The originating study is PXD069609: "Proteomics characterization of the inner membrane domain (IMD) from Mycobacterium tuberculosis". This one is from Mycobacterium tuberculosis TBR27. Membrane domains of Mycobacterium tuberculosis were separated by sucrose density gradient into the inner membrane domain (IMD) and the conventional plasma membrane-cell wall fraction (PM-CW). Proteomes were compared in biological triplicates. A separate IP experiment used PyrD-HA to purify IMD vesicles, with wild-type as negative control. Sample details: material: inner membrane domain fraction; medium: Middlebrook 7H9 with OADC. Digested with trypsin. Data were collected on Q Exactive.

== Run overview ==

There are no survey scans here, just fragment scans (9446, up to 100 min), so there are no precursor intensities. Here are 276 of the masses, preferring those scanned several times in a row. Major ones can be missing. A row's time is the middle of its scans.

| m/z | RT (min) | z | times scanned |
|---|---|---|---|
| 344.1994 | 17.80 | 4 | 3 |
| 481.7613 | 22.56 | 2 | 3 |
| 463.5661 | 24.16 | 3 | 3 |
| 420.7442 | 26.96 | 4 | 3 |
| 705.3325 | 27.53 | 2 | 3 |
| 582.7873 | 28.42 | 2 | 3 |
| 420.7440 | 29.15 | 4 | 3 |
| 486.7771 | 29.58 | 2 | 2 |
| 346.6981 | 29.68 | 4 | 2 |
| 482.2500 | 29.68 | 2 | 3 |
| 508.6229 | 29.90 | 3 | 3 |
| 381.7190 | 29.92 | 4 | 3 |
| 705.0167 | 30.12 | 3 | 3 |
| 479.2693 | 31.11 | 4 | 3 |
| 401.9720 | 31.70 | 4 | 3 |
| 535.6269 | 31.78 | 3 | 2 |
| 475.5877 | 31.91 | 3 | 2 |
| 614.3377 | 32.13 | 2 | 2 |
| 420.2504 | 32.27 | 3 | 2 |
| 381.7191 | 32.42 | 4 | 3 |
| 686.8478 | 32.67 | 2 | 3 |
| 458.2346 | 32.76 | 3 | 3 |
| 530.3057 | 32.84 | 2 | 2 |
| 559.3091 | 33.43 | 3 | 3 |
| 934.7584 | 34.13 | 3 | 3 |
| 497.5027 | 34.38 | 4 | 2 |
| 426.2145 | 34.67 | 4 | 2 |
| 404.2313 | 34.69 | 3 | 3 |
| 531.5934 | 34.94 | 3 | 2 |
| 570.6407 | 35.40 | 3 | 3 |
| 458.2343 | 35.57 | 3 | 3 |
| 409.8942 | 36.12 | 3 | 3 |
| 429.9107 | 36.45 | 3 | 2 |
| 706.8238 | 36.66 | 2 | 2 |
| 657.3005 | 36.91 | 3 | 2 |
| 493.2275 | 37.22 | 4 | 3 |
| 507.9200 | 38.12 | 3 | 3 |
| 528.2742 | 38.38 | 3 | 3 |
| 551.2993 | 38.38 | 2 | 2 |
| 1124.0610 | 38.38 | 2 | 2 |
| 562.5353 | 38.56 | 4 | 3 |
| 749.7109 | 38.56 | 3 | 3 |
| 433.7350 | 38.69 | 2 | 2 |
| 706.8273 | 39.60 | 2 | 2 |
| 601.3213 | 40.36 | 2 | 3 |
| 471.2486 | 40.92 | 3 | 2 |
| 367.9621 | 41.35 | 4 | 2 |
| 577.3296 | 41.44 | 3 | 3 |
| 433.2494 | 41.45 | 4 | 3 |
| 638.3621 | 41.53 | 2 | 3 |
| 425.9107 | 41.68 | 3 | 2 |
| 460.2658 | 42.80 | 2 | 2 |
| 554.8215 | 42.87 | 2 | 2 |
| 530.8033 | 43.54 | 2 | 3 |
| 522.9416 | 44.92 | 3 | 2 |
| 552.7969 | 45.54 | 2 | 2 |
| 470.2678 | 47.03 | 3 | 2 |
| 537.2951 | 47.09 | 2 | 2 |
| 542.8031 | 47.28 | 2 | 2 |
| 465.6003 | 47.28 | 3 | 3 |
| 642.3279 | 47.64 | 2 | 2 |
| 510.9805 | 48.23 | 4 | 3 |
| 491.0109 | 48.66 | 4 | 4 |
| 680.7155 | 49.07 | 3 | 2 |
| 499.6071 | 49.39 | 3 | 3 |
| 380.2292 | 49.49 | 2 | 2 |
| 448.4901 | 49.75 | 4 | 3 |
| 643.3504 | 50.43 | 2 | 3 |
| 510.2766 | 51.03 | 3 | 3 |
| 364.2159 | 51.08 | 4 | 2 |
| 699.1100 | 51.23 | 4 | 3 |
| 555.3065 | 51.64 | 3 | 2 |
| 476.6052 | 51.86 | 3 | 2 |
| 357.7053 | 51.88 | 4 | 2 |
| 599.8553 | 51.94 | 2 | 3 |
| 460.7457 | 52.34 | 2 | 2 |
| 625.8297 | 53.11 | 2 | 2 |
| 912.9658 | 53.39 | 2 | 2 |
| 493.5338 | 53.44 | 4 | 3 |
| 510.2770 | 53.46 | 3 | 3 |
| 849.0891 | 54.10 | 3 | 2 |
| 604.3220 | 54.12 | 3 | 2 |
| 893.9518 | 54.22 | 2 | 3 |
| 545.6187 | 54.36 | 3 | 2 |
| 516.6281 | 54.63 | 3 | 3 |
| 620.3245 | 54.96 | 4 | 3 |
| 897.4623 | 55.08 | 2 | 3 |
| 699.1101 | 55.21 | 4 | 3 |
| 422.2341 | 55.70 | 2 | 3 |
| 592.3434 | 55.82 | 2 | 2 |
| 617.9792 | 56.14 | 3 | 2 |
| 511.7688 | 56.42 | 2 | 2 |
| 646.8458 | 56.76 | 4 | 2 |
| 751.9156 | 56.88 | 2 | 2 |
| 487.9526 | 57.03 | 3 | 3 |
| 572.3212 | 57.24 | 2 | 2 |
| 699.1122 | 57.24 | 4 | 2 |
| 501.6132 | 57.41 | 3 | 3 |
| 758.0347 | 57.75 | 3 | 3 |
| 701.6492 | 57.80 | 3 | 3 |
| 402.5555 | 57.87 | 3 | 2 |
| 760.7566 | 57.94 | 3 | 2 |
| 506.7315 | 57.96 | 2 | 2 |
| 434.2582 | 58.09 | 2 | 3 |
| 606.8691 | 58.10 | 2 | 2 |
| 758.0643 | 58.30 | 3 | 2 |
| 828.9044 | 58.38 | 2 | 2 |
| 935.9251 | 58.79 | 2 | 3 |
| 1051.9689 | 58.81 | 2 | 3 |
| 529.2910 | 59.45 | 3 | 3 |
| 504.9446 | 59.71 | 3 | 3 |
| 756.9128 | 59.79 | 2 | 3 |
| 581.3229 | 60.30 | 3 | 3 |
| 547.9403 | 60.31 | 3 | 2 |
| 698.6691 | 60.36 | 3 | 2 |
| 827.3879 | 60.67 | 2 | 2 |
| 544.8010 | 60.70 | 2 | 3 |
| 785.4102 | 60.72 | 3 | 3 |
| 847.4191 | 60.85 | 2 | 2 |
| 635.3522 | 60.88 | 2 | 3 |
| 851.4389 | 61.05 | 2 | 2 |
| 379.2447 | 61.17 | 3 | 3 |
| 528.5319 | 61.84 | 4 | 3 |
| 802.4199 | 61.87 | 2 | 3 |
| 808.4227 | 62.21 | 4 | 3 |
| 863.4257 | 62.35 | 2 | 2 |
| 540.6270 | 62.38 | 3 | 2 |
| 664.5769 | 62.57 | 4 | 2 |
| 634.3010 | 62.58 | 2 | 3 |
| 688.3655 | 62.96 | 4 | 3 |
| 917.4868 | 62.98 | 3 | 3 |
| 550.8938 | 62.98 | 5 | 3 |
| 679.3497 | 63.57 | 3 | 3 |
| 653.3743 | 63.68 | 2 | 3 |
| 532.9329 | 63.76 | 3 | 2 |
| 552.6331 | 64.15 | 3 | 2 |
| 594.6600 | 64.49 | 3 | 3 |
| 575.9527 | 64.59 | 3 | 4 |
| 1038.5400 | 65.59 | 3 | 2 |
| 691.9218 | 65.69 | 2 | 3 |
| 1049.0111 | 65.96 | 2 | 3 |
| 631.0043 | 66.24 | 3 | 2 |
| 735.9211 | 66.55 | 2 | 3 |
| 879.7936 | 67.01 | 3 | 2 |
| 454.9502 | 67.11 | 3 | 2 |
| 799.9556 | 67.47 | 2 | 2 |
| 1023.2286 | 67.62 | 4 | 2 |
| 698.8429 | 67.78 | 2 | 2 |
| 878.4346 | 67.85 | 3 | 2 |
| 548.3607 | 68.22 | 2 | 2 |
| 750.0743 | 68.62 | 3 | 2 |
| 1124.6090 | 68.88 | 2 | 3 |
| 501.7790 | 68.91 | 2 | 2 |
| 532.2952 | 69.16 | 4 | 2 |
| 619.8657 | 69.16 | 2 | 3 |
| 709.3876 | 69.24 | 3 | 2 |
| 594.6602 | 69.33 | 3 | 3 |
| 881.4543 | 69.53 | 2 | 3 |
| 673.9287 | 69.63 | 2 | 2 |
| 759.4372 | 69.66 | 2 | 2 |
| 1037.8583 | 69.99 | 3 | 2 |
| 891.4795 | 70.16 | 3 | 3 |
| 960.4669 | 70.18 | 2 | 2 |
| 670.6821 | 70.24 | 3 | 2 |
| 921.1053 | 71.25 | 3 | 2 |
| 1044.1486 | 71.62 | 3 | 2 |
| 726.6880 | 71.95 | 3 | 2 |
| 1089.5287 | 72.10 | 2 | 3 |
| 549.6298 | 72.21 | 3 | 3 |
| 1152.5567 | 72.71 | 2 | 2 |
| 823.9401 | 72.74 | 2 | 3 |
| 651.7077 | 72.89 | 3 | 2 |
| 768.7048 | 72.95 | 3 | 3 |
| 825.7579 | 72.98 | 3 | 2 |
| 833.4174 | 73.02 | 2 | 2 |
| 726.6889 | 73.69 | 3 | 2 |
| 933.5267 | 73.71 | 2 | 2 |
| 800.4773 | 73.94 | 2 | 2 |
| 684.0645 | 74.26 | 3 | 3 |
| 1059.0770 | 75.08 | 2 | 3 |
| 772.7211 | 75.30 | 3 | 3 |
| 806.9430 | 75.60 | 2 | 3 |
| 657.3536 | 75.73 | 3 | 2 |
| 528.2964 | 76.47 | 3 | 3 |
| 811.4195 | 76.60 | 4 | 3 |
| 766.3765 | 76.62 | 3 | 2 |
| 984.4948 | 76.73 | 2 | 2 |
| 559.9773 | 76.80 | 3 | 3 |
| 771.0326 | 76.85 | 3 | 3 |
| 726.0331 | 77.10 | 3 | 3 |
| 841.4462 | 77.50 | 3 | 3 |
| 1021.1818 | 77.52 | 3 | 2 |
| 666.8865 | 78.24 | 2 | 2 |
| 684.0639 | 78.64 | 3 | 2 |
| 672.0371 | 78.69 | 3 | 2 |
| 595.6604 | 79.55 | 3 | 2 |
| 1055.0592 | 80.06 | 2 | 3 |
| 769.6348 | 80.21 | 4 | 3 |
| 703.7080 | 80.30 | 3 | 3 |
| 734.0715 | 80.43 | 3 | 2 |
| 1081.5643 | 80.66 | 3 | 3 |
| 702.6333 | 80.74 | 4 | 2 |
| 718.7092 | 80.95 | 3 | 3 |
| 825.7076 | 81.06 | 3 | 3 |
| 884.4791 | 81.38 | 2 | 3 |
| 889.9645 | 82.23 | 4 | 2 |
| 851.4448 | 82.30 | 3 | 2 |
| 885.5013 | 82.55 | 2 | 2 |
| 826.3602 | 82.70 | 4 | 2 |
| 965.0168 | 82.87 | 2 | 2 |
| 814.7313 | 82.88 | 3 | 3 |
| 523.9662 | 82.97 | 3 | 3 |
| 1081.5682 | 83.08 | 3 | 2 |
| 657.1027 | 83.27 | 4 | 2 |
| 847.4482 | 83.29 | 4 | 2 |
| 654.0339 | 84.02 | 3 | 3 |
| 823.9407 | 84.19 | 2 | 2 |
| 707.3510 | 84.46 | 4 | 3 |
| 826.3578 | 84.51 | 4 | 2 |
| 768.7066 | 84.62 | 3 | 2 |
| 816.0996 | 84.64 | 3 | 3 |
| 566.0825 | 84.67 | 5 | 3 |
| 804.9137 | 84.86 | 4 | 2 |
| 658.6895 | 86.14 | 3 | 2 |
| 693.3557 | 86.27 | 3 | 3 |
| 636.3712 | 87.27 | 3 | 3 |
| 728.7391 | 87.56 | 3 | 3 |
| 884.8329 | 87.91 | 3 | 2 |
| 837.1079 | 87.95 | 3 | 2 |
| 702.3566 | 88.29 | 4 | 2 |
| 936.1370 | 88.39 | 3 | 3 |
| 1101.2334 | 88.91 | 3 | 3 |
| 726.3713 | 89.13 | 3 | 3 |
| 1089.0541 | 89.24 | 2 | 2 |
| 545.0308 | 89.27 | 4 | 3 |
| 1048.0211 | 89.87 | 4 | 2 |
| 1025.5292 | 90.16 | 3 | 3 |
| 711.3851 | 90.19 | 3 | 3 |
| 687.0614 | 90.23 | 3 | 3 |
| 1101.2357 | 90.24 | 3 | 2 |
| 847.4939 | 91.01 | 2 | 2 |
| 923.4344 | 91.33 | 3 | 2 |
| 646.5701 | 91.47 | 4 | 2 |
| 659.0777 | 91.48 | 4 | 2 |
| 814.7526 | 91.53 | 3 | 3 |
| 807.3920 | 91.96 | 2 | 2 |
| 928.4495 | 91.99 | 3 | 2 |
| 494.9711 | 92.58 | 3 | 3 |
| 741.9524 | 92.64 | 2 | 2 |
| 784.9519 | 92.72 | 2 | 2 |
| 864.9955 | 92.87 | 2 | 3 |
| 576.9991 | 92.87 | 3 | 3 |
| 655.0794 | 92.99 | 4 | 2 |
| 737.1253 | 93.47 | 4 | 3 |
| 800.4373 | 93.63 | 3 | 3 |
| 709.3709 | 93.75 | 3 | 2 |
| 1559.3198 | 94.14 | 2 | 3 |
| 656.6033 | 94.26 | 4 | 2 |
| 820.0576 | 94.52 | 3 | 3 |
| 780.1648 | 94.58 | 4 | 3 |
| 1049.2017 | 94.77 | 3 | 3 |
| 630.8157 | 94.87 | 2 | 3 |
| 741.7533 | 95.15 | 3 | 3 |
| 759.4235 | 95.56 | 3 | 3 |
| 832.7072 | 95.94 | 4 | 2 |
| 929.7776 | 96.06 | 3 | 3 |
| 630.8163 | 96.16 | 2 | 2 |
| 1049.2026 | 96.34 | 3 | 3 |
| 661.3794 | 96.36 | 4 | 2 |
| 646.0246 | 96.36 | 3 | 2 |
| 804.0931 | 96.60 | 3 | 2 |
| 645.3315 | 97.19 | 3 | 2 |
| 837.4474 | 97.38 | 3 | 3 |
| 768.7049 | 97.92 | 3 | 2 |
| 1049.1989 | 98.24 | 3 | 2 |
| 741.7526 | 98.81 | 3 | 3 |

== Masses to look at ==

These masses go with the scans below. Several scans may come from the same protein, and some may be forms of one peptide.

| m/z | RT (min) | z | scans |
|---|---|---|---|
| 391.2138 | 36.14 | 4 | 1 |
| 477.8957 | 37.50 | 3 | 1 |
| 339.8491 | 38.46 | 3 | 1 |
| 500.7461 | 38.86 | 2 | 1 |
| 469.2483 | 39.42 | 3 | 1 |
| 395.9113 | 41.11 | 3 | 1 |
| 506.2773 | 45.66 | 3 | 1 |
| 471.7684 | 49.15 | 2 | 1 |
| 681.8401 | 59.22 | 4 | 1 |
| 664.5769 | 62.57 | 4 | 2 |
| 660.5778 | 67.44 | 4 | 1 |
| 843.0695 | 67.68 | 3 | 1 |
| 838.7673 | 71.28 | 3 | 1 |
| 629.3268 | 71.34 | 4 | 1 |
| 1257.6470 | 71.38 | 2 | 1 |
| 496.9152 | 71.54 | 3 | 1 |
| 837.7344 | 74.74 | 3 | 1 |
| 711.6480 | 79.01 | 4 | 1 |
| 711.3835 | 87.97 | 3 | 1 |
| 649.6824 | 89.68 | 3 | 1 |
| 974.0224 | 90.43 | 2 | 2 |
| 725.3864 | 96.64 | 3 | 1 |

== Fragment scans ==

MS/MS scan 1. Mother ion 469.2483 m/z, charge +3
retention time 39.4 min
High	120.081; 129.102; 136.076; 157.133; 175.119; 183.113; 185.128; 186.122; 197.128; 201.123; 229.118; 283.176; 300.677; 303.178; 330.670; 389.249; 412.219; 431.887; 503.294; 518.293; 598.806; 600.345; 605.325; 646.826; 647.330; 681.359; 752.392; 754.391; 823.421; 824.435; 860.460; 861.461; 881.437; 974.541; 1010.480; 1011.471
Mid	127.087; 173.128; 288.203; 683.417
Peptide candidates:
1) IPGKEEFSETIR [0.99]
From: 2,4-dienoyl-CoA reductase [NADPH] (fadH_1, A0A045IZA6)
Fragment matches: y1 +R (175.119), y2 +I (288.203), y3 +T (389.249), y4 +E (518.293), y5 +S (605.325), y6 +F (752.392), y7 +E (881.437), y8 +E (1010.480), y11^2 +PGK (646.826), y3-H2O^2 (186.122), int(PGK) (283.176), int(PGKE) (412.219), immonium F (120.081), y8+i (1011.471)

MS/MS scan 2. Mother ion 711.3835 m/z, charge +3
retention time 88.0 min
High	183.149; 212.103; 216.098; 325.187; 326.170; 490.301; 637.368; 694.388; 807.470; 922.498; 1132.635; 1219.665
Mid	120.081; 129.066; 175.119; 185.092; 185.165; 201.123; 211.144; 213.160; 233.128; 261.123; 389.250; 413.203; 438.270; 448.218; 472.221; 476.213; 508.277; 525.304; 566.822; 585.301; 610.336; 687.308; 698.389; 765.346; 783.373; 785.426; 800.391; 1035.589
Peptide candidates:
1) TNPYPNLLSPLDLGFTTLR [0.99]
From: 2,4-dienoyl-CoA reductase [NADPH] (fadH_1, A0A045IZA6)
Fragment matches: y1 +R (175.119), y3 +TL (389.250), y4 +T (490.301), y5 +F (637.368), y6 +G (694.388), y7 +L (807.470), y8 +D (922.498), y9 +L (1035.589), y10 +P (1132.635), y10^2 (566.822), y11 +S (1219.665), y11^2 (610.336), b2 +TN (216.098), b4 +PY (476.213), b6 +PN (687.308), b7 +L (800.391), b7-NH3 (783.373), a4 (448.218), int(PL-CO) (183.149), int(SP) (185.092), int(LS) (201.123), int(PL) (211.144), int(NP) (212.103), int(PY-CO) (233.128), int(PY) (261.123), int(PNL) (325.187), int(PLD) (326.170), int(SPLD) (413.203), int(PNLL) (438.270), int(NPYP) (472.221), int(PNLLS) (525.304), int(PYPNL) (585.301), int(PYPNLL) (698.389), immonium F (120.081)

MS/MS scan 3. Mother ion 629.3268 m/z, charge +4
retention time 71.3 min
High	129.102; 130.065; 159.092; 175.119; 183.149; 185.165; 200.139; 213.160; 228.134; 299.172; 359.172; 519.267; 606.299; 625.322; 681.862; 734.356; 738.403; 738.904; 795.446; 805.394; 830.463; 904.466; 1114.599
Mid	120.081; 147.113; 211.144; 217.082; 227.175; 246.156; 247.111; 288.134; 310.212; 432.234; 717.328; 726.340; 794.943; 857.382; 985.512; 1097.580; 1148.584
Peptide candidates:
1) LVTDGGNWATWAKPIVAQSSWAR [0.90]
From: Polyketide cyclase / dehydrase and lipid transport (A4S10_02019, A0A045HGK5)
Fragment matches: y1 +R (175.119), y2 +A (246.156), y3 +W (432.234), y4 +S (519.267), y5 +S (606.299), y6 +Q (734.356), y7 +A (805.394), y8 +V (904.466), y10 +PI (1114.599), b2 +LV (213.160), y6-NH3 (717.328), y6-NH3^2 (359.172), y10-NH3 (1097.580), a2 (185.165), int(PI-CO) (183.149), int(AK) (200.139), int(PI) (211.144), int(TD) (217.082), int(TW) (288.134), int(VAQ) (299.172), int(PIV) (310.212), immonium W (159.092)

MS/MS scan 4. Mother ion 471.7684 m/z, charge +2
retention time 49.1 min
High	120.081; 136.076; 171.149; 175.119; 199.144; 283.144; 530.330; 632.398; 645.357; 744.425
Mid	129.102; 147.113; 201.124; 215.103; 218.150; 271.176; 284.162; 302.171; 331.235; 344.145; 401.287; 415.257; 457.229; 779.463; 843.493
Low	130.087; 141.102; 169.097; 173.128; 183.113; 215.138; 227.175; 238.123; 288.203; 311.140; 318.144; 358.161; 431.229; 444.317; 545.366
Peptide candidates:
1) YFSTILAK [0.98]
From: 2,4-dienoyl-CoA reductase [NADPH] (fadH_1, A0A045IZA6)
Fragment matches: y1 +K (147.113), y2 +A (218.150), y3 +L (331.235), y4 +I (444.317), y5 +T (545.366), y6 +S (632.398), y7 +F (779.463), b2 +YF (311.140), y1-H2O (129.102), y1-NH3 (130.087), y2-NH3 (201.124), a2 (283.144), int(STI-H2O) (284.162), int(STI) (302.171), int(STIL) (415.257), immonium F (120.081), immonium Y (136.076)
Looks chimeric with: VVVDELIR/2 at m/z 471.78, with y1 (175.119), b2 (199.144), y2 (288.203), y3 (401.287), y4 (530.330), y5 (645.357), y6 (744.425), y7 (843.493)

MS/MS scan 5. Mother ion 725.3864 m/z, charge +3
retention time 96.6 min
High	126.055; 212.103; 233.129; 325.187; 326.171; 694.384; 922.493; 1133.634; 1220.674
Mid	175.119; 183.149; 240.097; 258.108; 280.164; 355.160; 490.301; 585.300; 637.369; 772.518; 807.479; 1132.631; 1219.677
Relative to scan 2, the neutral mass is about 42.01 Da heavier. The peaks in common include that scan's y1, y4, y5, y6, y7, y8, y10 and y11. Moved by the same mass: that scan's b2 to 258.108.
Peptide candidates:
1) [Acetyl]-TNPYPNLLSPLDLGFTTLR [0.99]
From: 2,4-dienoyl-CoA reductase [NADPH] (fadH_1, A0A045IZA6)
Fragment matches: y1 +R (175.119), y4 +TTL (490.301), y5 +F (637.369), y6 +G (694.384), y7 +L (807.479), y8 +D (922.493), y10 +PL (1132.631), y11 +S (1219.677), b2 +[Acetyl]-TN (258.108), b3 +P (355.160), b2-H2O (240.097), int(NP) (212.103), int(PNL) (325.187), int(PLD) (326.171), int(PYPNL) (585.300)

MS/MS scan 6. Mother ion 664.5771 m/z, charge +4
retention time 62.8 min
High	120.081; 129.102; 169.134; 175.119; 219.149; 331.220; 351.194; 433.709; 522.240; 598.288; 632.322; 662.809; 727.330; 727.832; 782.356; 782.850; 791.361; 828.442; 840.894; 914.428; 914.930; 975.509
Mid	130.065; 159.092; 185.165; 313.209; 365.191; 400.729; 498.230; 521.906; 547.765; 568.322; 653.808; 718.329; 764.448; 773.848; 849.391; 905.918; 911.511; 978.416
Peptide candidates:
1) KLGM[Oxidation]WPVFVQEETVEYEQDRR [0.98]
From: Polyketide cyclase / dehydrase and lipid transport (A4S10_02019, A0A045HGK5)
Fragment matches: y1 +R (175.119), y2 +R (331.220), y6^2 (433.709), y7^2 +E (498.230), y8^2 +V (547.765), y9^2 +T (598.288), y10^2 +E (662.809), y11^2 +E (727.330), y12^2 +Q (791.361), y13^2 +V (840.894), y14^2 +F (914.428), b5 (632.322), b6^2 +P (365.191), b7 +V (828.442), b8 +F (975.509), y2-H2O (313.209), y6-NH3 (849.391), y10-H2O^2 (653.808), y11-H2O^2 (718.329), y12-H2O^2 (782.356), y12-NH3^2 (782.850), y14-NH3^2 (905.918), b5-CH4SO (568.322), b7-CH4SO (764.448), b8-CH4SO (911.511), immonium F (120.081), immonium W (159.092), y11^2+i (727.832), y14^2+i (914.930)

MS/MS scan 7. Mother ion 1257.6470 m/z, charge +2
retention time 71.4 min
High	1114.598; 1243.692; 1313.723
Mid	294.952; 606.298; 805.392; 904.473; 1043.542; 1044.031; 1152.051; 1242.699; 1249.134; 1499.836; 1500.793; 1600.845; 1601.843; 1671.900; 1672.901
The same neutral mass as scan 3, at another charge and at about the same time. Shared peaks include scan 3's y5, y7, y8 and y10.
Peptide candidates:
1) LVTDGGNWATWAKPIVAQSSWAR [0.90]
From: Polyketide cyclase / dehydrase and lipid transport (A4S10_02019, A0A045HGK5)
Fragment matches: y5 (606.298), y7 +AQ (805.392), y8 +V (904.473), y10 +PI (1114.598), y11 +K (1242.699), y12 +A (1313.723), y13 +W (1499.836), y14 +T (1600.845), y15 +A (1671.900), y19^2 (1043.542), parent-NH3^2 (1249.134), y19^2+i (1044.031), y11+i (1243.692), y14+i (1601.843)

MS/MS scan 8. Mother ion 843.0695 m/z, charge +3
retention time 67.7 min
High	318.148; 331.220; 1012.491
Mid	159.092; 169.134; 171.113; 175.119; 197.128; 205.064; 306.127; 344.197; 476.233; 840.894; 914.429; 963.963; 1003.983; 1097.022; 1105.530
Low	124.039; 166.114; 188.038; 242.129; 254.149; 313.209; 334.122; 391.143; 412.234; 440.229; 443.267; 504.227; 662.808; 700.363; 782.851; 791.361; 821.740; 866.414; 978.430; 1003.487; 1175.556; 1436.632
Compared with scan 6, the neutral mass is about 128.09 Da lighter. The peaks in common include scan 6's y1, y2, y10^2, y12^2, y13^2 and y14^2. Shifted by that mass: that scan's b5 to 504.227 (b4 here).
Peptide candidates:
1) LGM[Oxidation]WPVFVQEETVEYEQDRR [0.99]
From: Polyketide cyclase / dehydrase and lipid transport (A4S10_02019, A0A045HGK5)
Fragment matches: y1 +R (175.119), y2 +R (331.220), y2^2 (166.114), y6 (866.414), y10^2 (662.808), y12^2 +QE (791.361), y13^2 +V (840.894), y14^2 +F (914.429), y15^2 +V (963.963), y16^2 +P (1012.491), y17^2 +W (1105.530), b2 +LG (171.113), b3 +M[Oxidation] (318.148), b4 +W (504.227), y2-H2O (313.209), y7-NH3 (978.430), y11-NH3 (1436.632), y12-NH3^2 (782.851), y16-H2O^2 (1003.487), y16-NH3^2 (1003.983), y17-NH3^2 (1097.022), b3-CH4SO (254.149), b4-CH4SO (440.229), a4 (476.233), parent-CH4SO^3 (821.740), int(PV-CO) (169.134), int(PV) (197.128), int(GM[Oxidation]) (205.064), int(M[Oxidation]W-CO) (306.127), int(M[Oxidation]W) (334.122), int(PVF) (344.197), int(GM[Oxidation]W) (391.143), int(PVFV) (443.267), int(PVFVQE) (700.363), immonium W (159.092)

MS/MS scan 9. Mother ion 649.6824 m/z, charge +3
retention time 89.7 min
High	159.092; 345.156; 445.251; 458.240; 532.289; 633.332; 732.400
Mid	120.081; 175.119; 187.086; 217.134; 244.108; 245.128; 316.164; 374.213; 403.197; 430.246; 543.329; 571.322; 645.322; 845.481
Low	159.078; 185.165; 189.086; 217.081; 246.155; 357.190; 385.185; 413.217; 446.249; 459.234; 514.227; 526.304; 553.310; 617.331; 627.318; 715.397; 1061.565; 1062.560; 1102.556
Peptide candidates:
1) TGWLLPFASELVTSAQAR [0.99]
From: 2,4-dienoyl-CoA reductase [NADPH] (fadH_1, A0A045IZA6)
Fragment matches: y1 +R (175.119), y2 +A (246.155), y3 +Q (374.213), y4 +A (445.251), y5 +S (532.289), y6 +T (633.332), y7 +V (732.400), y8 +L (845.481), y10 +SE (1061.565), b2 +TG (159.078), b3 +W (345.156), b4 +L (458.240), b5 +L (571.322), b10 (1102.556), y3-NH3 (357.190), b5-H2O (553.310), a4 (430.246), a5 (543.329), int(TS) (189.086), int(SE) (217.081), int(PF-CO) (217.134), int(GW) (244.108), int(PF) (245.128), int(PFA) (316.164), int(PFAS) (403.197), int(PFASEL) (645.322), immonium F (120.081), immonium W (159.092), y4+i (446.249), y10+i (1062.560)

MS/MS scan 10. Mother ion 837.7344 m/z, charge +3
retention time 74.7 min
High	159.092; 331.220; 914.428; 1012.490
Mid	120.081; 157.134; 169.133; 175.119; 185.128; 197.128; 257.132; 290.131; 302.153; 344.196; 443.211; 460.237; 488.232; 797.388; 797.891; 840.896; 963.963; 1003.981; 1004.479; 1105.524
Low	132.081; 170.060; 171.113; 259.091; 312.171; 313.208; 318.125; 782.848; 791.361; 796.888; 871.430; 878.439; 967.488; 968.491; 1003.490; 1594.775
Relative to scan 8, this peptide measures about 16.01 Da lighter. The peaks in common include that scan's y1, y2, y12^2, y13^2, y14^2, y15^2, y16^2 and y17^2. Moved by the same mass: scan 8's b4 to 488.232.
Peptide candidates:
1) LGMWPVFVQEETVEYEQDRR [0.90]
From: Polyketide cyclase / dehydrase and lipid transport (A4S10_02019, A0A045HGK5)
Fragment matches: y1 +R (175.119), y2 +R (331.220), y12^2 (791.361), y13^2 +V (840.896), y14^2 +F (914.428), y15^2 +V (963.963), y16^2 +P (1012.490), y17^2 +W (1105.524), b2 +LG (171.113), b3 +M (302.153), b4 +W (488.232), y2-H2O (313.208), y12-NH3^2 (782.848), y16-H2O^2 (1003.490), y16-NH3^2 (1003.981), a4 (460.237), int(PV-CO) (169.133), int(PV) (197.128), int(EE) (259.091), int(MW-CO) (290.131), int(MW) (318.125), int(PVF) (344.196), immonium F (120.081), immonium W (159.092), y16-NH3^2+i (1004.479)

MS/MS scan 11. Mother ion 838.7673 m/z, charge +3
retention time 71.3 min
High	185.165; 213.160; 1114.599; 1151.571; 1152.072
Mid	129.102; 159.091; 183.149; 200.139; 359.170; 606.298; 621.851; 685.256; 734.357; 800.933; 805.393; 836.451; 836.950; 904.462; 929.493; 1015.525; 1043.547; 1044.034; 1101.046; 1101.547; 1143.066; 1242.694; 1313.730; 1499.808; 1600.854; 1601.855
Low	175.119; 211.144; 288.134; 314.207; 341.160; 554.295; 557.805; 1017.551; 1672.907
Same neutral mass as scan 7, at another charge and at about the same time. Recurring here: scan 7's y5, y7, y8, y10, y11, y12, y13 and y14.
Peptide candidates:
1) LVTDGGNWATWAKPIVAQSSWAR [0.99]
From: Polyketide cyclase / dehydrase and lipid transport (A4S10_02019, A0A045HGK5)
Fragment matches: y1 +R (175.119), y5 (606.298), y6 +Q (734.357), y7 +A (805.393), y8 +V (904.462), y9 +I (1017.551), y10 +P (1114.599), y10^2 (557.805), y11 +K (1242.694), y11^2 (621.851), y12 +A (1313.730), y13 +W (1499.808), y14 +T (1600.854), y14^2 (800.933), y15^2 +A (836.451), y16^2 +W (929.493), y20^2 (1101.046), y21^2 +T (1151.571), b2 +LV (213.160), b3 +T (314.207), y6-NH3^2 (359.170), y21-NH3^2 (1143.066), a2 (185.165), int(PI-CO) (183.149), int(AK) (200.139), int(PI) (211.144), int(TW) (288.134), immonium W (159.091), y15^2+i (836.950), y20^2+i (1101.547), y21^2+i (1152.072), y14+i (1601.855)

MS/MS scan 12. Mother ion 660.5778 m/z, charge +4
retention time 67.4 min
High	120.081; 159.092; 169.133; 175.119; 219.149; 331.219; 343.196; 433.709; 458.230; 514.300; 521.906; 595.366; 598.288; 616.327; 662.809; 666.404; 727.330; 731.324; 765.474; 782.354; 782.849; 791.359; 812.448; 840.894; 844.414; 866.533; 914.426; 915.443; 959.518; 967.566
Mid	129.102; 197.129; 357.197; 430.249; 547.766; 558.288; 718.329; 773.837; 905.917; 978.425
Compared with scan 6, this peptide measures about 16.00 Da lighter. The peaks in common include scan 6's y6^2, y8^2, y9^2, y10^2, y11^2, y12^2, y13^2 and y14^2. Moved by the same mass, divided by the ion's charge: scan 6's b5 to 616.327, b6^2 to 357.197, b7 to 812.448, b8 to 959.518.
Peptide candidates:
1) KLGMWPVFVQEETVEYEQDRR [0.99]
From: Polyketide cyclase / dehydrase and lipid transport (A4S10_02019, A0A045HGK5)
Fragment matches: y1 +R (175.119), y2 +R (331.219), y6^2 (433.709), y8^2 +VE (547.766), y9^2 +T (598.288), y10^2 +E (662.809), y11^2 +E (727.330), y12^2 +Q (791.359), y13^2 +V (840.894), y14^2 +F (914.426), b4 (430.249), b5 +W (616.327), b6^2 +P (357.197), b7 +V (812.448), b8 +F (959.518), y7-NH3 (978.425), y11-H2O^2 (718.329), y12-H2O^2 (782.354), y12-NH3^2 (782.849), y14-NH3^2 (905.917), int(PV-CO) (169.133), int(PV) (197.129), immonium F (120.081), immonium W (159.092)

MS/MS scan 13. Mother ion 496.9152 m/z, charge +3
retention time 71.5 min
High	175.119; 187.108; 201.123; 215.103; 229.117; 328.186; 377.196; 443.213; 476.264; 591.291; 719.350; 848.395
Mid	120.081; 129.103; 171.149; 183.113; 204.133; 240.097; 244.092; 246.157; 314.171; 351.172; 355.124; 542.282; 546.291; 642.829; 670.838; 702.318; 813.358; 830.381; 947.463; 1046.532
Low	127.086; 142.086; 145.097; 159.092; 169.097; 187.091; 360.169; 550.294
Peptide candidates:
1) DVVEVVEQDVMAR [0.99]
From: Transcriptional regulator (tetC, A0A654ZSD0)
Fragment matches: y1 +R (175.119), y2 +A (246.157), y3 +M (377.196), y4 +V (476.264), y5 +D (591.291), y6 +Q (719.350), y7 +E (848.395), y8 +V (947.463), y9 +V (1046.532), b2 +DV (215.103), b3 +V (314.171), b4 +E (443.213), b5 +V (542.282), y6-NH3 (702.318), y6-H2O^2 (351.172), y7-H2O (830.381), a2 (187.108), int(VE-CO) (201.123), int(VE) (229.117), int(QD) (244.092), int(VVE) (328.186)

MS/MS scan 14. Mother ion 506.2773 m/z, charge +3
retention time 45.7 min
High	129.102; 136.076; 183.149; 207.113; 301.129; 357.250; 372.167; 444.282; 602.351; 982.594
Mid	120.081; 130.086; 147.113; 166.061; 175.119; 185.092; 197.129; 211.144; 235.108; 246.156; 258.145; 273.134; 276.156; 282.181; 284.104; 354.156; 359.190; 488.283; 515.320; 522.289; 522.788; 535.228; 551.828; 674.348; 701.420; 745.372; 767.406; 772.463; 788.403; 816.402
Peptide candidates:
1) YAYHPLAVSASPIK [0.99]
From: 2,4-dienoyl-CoA reductase [NADPH] (fadH_1, A0A045IZA6)
Fragment matches: y1 +K (147.113), y3 +PI (357.250), y4 +S (444.282), y5 +A (515.320), y6 +S (602.351), y7 +V (701.420), y8 +A (772.463), y10 +PL (982.594), b2 +YA (235.108), b4 +YH (535.228), b6 +PL (745.372), b7 +A (816.402), y1-H2O (129.102), y1-NH3 (130.086), a2 (207.113), a7 (788.403), int(PL-CO) (183.149), int(SP) (185.092), int(PL) (211.144), int(AVS) (258.145), int(YH-CO) (273.134), int(PLA) (282.181), int(YH) (301.129), int(AYH) (372.167), immonium Y (136.076)

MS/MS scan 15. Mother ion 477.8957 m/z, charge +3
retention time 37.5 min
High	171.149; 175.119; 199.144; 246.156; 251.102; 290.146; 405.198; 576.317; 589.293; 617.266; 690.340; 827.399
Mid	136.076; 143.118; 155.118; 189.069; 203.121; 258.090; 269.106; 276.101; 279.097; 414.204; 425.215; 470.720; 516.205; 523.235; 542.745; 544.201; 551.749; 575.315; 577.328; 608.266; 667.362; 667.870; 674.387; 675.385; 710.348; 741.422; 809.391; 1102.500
Peptide candidates:
1) VVMGSMHTGLEDR [0.99]
From: 2,4-dienoyl-CoA reductase [NADPH] (fadH_1, A0A045IZA6)
Fragment matches: y1 +R (175.119), y2 +D (290.146), y5 +GLE (589.293), y6 +T (690.340), y7 +H (827.399), y7^2 (414.204), y9^2 +SM (523.235), y10 +G (1102.500), y10^2 (551.749), y11^2 +M (617.266), b2 +VV (199.144), y7-H2O (809.391), y7-H2O^2 (405.198), y8-H2O^2 (470.720), y10-H2O^2 (542.745), y11-H2O^2 (608.266), a2 (171.149), int(MG) (189.069), int(MGS-H2O) (258.090), int(MH) (269.106), int(MGS) (276.101)

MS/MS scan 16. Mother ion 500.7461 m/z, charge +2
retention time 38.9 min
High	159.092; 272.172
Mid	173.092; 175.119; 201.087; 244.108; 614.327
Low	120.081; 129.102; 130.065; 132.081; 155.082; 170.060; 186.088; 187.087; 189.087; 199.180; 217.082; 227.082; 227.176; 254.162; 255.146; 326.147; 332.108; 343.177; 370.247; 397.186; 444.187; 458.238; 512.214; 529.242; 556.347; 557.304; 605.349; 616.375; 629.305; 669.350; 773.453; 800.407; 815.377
Peptide candidates:
1) AEWGVADPR [0.99]
From: 2,4-dienoyl-CoA reductase [NADPH] (fadH_1, A0A045IZA6)
Fragment matches: y1 +R (175.119), y2 +P (272.172), y4 +AD (458.238), y5 +V (557.304), y6 +G (614.327), y7 +W (800.407), b2 +AE (201.087), b4 +WG (444.187), y2-H2O (254.162), y2-NH3 (255.146), a2 (173.092), int(WG) (244.108), int(WGV) (343.177), immonium W (159.092)

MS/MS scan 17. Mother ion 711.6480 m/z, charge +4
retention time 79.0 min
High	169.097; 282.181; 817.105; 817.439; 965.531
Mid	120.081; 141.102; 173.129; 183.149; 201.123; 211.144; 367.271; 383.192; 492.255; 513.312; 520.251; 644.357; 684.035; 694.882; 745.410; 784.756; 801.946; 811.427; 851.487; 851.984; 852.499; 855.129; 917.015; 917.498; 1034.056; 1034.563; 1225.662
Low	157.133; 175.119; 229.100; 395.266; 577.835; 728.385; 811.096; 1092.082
Peptide candidates:
1) IPAIPGIDHPMVLTYAEAITGVRPVGR [0.99]
From: 2,4-dienoyl-CoA reductase [NADPH] (fadH_1, A0A045IZA6)
Fragment matches: y1 +R (175.119), y10^2 (513.312), y11^2 +E (577.835), y13^2 +YA (694.882), y14^2 +T (745.410), y15^2 +L (801.946), y16^2 +V (851.487), y17^2 +M (917.015), y18^2 +P (965.531), y19^2 +H (1034.056), y22^3 +GID (784.756), y23^3 +P (817.105), b2 +IP (211.144), b3 +A (282.181), b4 +I (395.266), a2 (183.149), a4 (367.271), int(PA-CO) (141.102), int(PA) (169.097), int(PM) (229.100), int(PGID) (383.192), int(PGIDH) (520.251), y23^3+i (817.439), y16^2+i (851.984), y16^2+2i (852.499), y19^2+i (1034.563)

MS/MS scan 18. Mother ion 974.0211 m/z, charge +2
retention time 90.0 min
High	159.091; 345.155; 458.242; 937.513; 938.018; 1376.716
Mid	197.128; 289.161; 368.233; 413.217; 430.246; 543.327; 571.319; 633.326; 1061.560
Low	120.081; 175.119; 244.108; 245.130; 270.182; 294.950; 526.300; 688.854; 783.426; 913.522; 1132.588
Same neutral mass as scan 9, at another charge and at about the same time. Shared peaks include that scan's b3, b4, b5, y1, y6 and y10.
Peptide candidates:
1) TGWLLPFASELVTSAQAR [0.90]
From: 2,4-dienoyl-CoA reductase [NADPH] (fadH_1, A0A045IZA6)
Fragment matches: y1 +R (175.119), y6 (633.326), y10 (1061.560), y11 +A (1132.588), y13 +PF (1376.716), y13^2 (688.854), b3 +TGW (345.155), b4 +L (458.242), b5 +L (571.319), a4 (430.246), a5 (543.327), int(GW) (244.108), int(PF) (245.130), immonium F (120.081), immonium W (159.091)

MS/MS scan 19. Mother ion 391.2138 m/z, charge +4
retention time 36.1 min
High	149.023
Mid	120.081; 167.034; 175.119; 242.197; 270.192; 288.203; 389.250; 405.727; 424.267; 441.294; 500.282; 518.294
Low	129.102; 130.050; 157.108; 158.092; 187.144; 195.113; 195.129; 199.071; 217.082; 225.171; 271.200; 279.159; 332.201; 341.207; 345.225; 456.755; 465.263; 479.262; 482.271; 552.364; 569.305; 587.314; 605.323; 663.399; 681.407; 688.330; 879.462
Compared with scan 1, this peptide measures about 156.10 Da heavier. Recurring here: that scan's y1, y2, y3, y4 and y5.
Peptide candidates:
1) RIPGKEEFSETIR [0.99]
From: 2,4-dienoyl-CoA reductase [NADPH] (fadH_1, A0A045IZA6)
Fragment matches: y1 +R (175.119), y2 +I (288.203), y3 +T (389.250), y3^2 (195.129), y4 +E (518.294), y5 +S (605.323), b2 +RI (270.192), b4 +PG (424.267), b5 +K (552.364), b6 +E (681.407), b6^2 (341.207), b7^2 +E (405.727), b8^2 +F (479.262), y1-H2O (157.108), y1-NH3 (158.092), y4-H2O (500.282), b6-H2O (663.399), b6-H2O^2 (332.201), a2 (242.197), int(SE-H2O) (199.071), int(SE) (217.082), int(PGKEEF) (688.330), immonium F (120.081), b2+i (271.200)

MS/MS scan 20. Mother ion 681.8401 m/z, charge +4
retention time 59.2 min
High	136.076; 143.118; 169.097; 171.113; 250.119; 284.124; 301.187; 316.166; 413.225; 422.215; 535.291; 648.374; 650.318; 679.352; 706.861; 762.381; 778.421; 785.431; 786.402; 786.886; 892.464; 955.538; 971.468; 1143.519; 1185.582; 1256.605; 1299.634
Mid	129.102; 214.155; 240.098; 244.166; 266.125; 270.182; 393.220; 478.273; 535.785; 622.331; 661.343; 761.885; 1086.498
Peptide candidates:
1) GVHQLSGVNYEQINDDGLHISFGPK [0.99]
From: 2,4-dienoyl-CoA reductase [NADPH] (fadH_1, A0A045IZA6)
Fragment matches: y2 +PK (244.166), y3 +G (301.187), y6 +ISF (648.374), y7 +H (785.431), y7^2 (393.220), y9 +GL (955.538), y9^2 (478.273), y10^2 +D (535.785), y11 +D (1185.582), y12 +N (1299.634), y12^2 (650.318), y13^2 +I (706.861), b4 (422.215), b6 +LS (622.331), b7 +G (679.352), b8 +V (778.421), b9 +N (892.464), y14-NH3^2 (762.381), b7-H2O (661.343), a2 (129.102), int(GL-CO) (143.118), int(GL) (171.113), int(HQ) (266.125), immonium Y (136.076)

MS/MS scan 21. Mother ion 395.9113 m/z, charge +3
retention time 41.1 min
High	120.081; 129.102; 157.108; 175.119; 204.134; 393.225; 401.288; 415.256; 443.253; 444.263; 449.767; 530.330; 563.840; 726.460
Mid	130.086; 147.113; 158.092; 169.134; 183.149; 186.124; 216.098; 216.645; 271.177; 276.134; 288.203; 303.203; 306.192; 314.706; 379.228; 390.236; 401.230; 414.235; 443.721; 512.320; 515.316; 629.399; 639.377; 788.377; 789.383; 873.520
Peptide candidates:
1) RRFPVEIIR [0.99]
From: 2,4-dienoyl-CoA reductase [NADPH] (fadH_1, A0A045IZA6)
Fragment matches: y1 +R (175.119), y2 +I (288.203), y3 +I (401.288), y4 +E (530.330), y5 +V (629.399), y7 +FP (873.520), y8^2 +R (515.316), b2^2 +RR (157.108), b6^2 (393.225), b7^2 +I (449.767), y1-NH3 (158.092), y2-NH3 (271.177), y4-H2O (512.320), b3-NH3 (443.253), b5-NH3 (639.377), parent-NH3^3 (390.236), int(RFP) (401.230), immonium F (120.081), b3-NH3+i (444.263)

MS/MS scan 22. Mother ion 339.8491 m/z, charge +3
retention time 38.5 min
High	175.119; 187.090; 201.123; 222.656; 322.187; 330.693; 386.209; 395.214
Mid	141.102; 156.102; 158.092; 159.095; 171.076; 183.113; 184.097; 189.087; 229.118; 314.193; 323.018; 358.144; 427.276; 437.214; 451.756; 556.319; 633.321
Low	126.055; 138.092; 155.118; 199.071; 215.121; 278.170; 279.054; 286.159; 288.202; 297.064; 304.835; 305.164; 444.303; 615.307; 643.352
Peptide candidates:
1) DLESELRR [0.99]
From: 2,4-dienoyl-CoA reductase [NADPH] (fadH_1, A0A045IZA6)
Fragment matches: y1 +R (175.119), y3 +LR (444.303), y3^2 (222.656), y5^2 +SE (330.693), y6^2 +E (395.214), y7^2 +L (451.756), b2 +DL (229.118), y1-NH3 (158.092), y2-NH3 (314.193), y3-NH3 (427.276), y4-NH3 (556.319), y4-H2O^2 (278.170), y5-NH3 (643.352), y6-H2O^2 (386.209), a2 (201.123)

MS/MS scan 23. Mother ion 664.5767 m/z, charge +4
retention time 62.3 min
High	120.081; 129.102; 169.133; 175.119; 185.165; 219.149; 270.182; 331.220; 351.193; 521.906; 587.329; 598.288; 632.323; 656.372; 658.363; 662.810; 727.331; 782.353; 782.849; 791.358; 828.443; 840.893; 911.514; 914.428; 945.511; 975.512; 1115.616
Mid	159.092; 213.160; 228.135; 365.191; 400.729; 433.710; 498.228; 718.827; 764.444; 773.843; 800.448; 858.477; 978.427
The same precursor as scan 6. The peaks in common include scan 6's y6^2, y7^2, y9^2, y10^2, y11^2, y12^2, y13^2 and y14^2.
Peptide candidates:
1) KLGM[Oxidation]WPVFVQEETVEYEQDRR [0.98]
From: Polyketide cyclase / dehydrase and lipid transport (A4S10_02019, A0A045HGK5)
Fragment matches: y1 +R (175.119), y2 +R (331.220), y6^2 (433.710), y7^2 +E (498.228), y9^2 +TV (598.288), y10^2 +E (662.810), y11^2 +E (727.331), y12^2 +Q (791.358), y13^2 +V (840.893), y14^2 +F (914.428), b5 (632.323), b6^2 +P (365.191), b7 +V (828.443), b8 +F (975.512), y7-NH3 (978.427), y12-H2O^2 (782.353), y12-NH3^2 (782.849), b7-CH4SO (764.444), b8-CH4SO (911.514), a7 (800.448), int(VQ) (228.135), immonium F (120.081), immonium W (159.092)
Looks chimeric with: VIGLSSIAGIAGNR/2 at m/z 664.39, with b2 (213.160), b3 (270.182), y6 (587.329), y7 (658.363), y9 (858.477), y10 (945.511), y12 (1115.616)

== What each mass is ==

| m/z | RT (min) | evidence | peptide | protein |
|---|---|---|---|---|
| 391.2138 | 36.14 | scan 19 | RIPGKEEFSETIR | 2,4-dienoyl-CoA reductase [NADPH] (A0A045IZA6) |
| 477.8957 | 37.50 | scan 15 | VVMGSMHTGLEDR | 2,4-dienoyl-CoA reductase [NADPH] (A0A045IZA6) |
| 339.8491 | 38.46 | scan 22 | DLESELRR | 2,4-dienoyl-CoA reductase [NADPH] (A0A045IZA6) |
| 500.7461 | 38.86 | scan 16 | AEWGVADPR | 2,4-dienoyl-CoA reductase [NADPH] (A0A045IZA6) |
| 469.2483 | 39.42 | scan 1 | IPGKEEFSETIR | 2,4-dienoyl-CoA reductase [NADPH] (A0A045IZA6) |
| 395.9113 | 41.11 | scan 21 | RRFPVEIIR | 2,4-dienoyl-CoA reductase [NADPH] (A0A045IZA6) |
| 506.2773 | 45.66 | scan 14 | YAYHPLAVSASPIK | 2,4-dienoyl-CoA reductase [NADPH] (A0A045IZA6) |
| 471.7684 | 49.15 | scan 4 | YFSTILAK | 2,4-dienoyl-CoA reductase [NADPH] (A0A045IZA6) |
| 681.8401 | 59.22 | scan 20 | GVHQLSGVNYEQINDDGLHISFGPK | 2,4-dienoyl-CoA reductase [NADPH] (A0A045IZA6) |
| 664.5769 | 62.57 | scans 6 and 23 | KLGM[Oxidation]WPVFVQEETVEYEQDRR | Polyketide cyclase / dehydrase and lipid transport (A0A045HGK5) |
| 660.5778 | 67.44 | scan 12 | KLGMWPVFVQEETVEYEQDRR | Polyketide cyclase / dehydrase and lipid transport (A0A045HGK5) |
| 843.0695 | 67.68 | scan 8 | LGM[Oxidation]WPVFVQEETVEYEQDRR | Polyketide cyclase / dehydrase and lipid transport (A0A045HGK5) |
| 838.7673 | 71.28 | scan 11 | LVTDGGNWATWAKPIVAQSSWAR | Polyketide cyclase / dehydrase and lipid transport (A0A045HGK5) |
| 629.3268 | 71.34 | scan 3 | LVTDGGNWATWAKPIVAQSSWAR | Polyketide cyclase / dehydrase and lipid transport (A0A045HGK5) |
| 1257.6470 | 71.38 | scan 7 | LVTDGGNWATWAKPIVAQSSWAR | Polyketide cyclase / dehydrase and lipid transport (A0A045HGK5) |
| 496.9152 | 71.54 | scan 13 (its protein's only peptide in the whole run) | DVVEVVEQDVMAR | tetC (rests on one peptide) |
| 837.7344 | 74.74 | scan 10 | LGMWPVFVQEETVEYEQDRR | Polyketide cyclase / dehydrase and lipid transport (A0A045HGK5) |
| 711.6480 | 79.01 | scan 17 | IPAIPGIDHPMVLTYAEAITGVRPVGR | 2,4-dienoyl-CoA reductase [NADPH] (A0A045IZA6) |
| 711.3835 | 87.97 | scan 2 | TNPYPNLLSPLDLGFTTLR | 2,4-dienoyl-CoA reductase [NADPH] (A0A045IZA6) |
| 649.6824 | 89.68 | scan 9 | TGWLLPFASELVTSAQAR | 2,4-dienoyl-CoA reductase [NADPH] (A0A045IZA6) |
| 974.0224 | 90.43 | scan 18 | TGWLLPFASELVTSAQAR | 2,4-dienoyl-CoA reductase [NADPH] (A0A045IZA6) |
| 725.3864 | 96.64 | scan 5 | [Acetyl]-TNPYPNLLSPLDLGFTTLR | 2,4-dienoyl-CoA reductase [NADPH] (A0A045IZA6) |

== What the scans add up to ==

- Scans 1, 2, 4, 5, 9, 14, 15, 16, 17, 18, 19, 20, 21 and 22: 12 peptides of 2,4-dienoyl-CoA reductase [NADPH] (fadH_1, A0A045IZA6). These scans cover residues 2-20, 23-35, 67-84, 110-123, 194-202, 420-440, 472-498, 531-539, 587-611 and 634-641 of its 674 residues.
- Scans 3, 6, 7, 8, 10, 11, 12 and 23: 3 peptides of Polyketide cyclase / dehydrase and lipid transport (A4S10_02019, A0A045HGK5). These scans cover residues 24-46 and 60-80 of its 154 residues.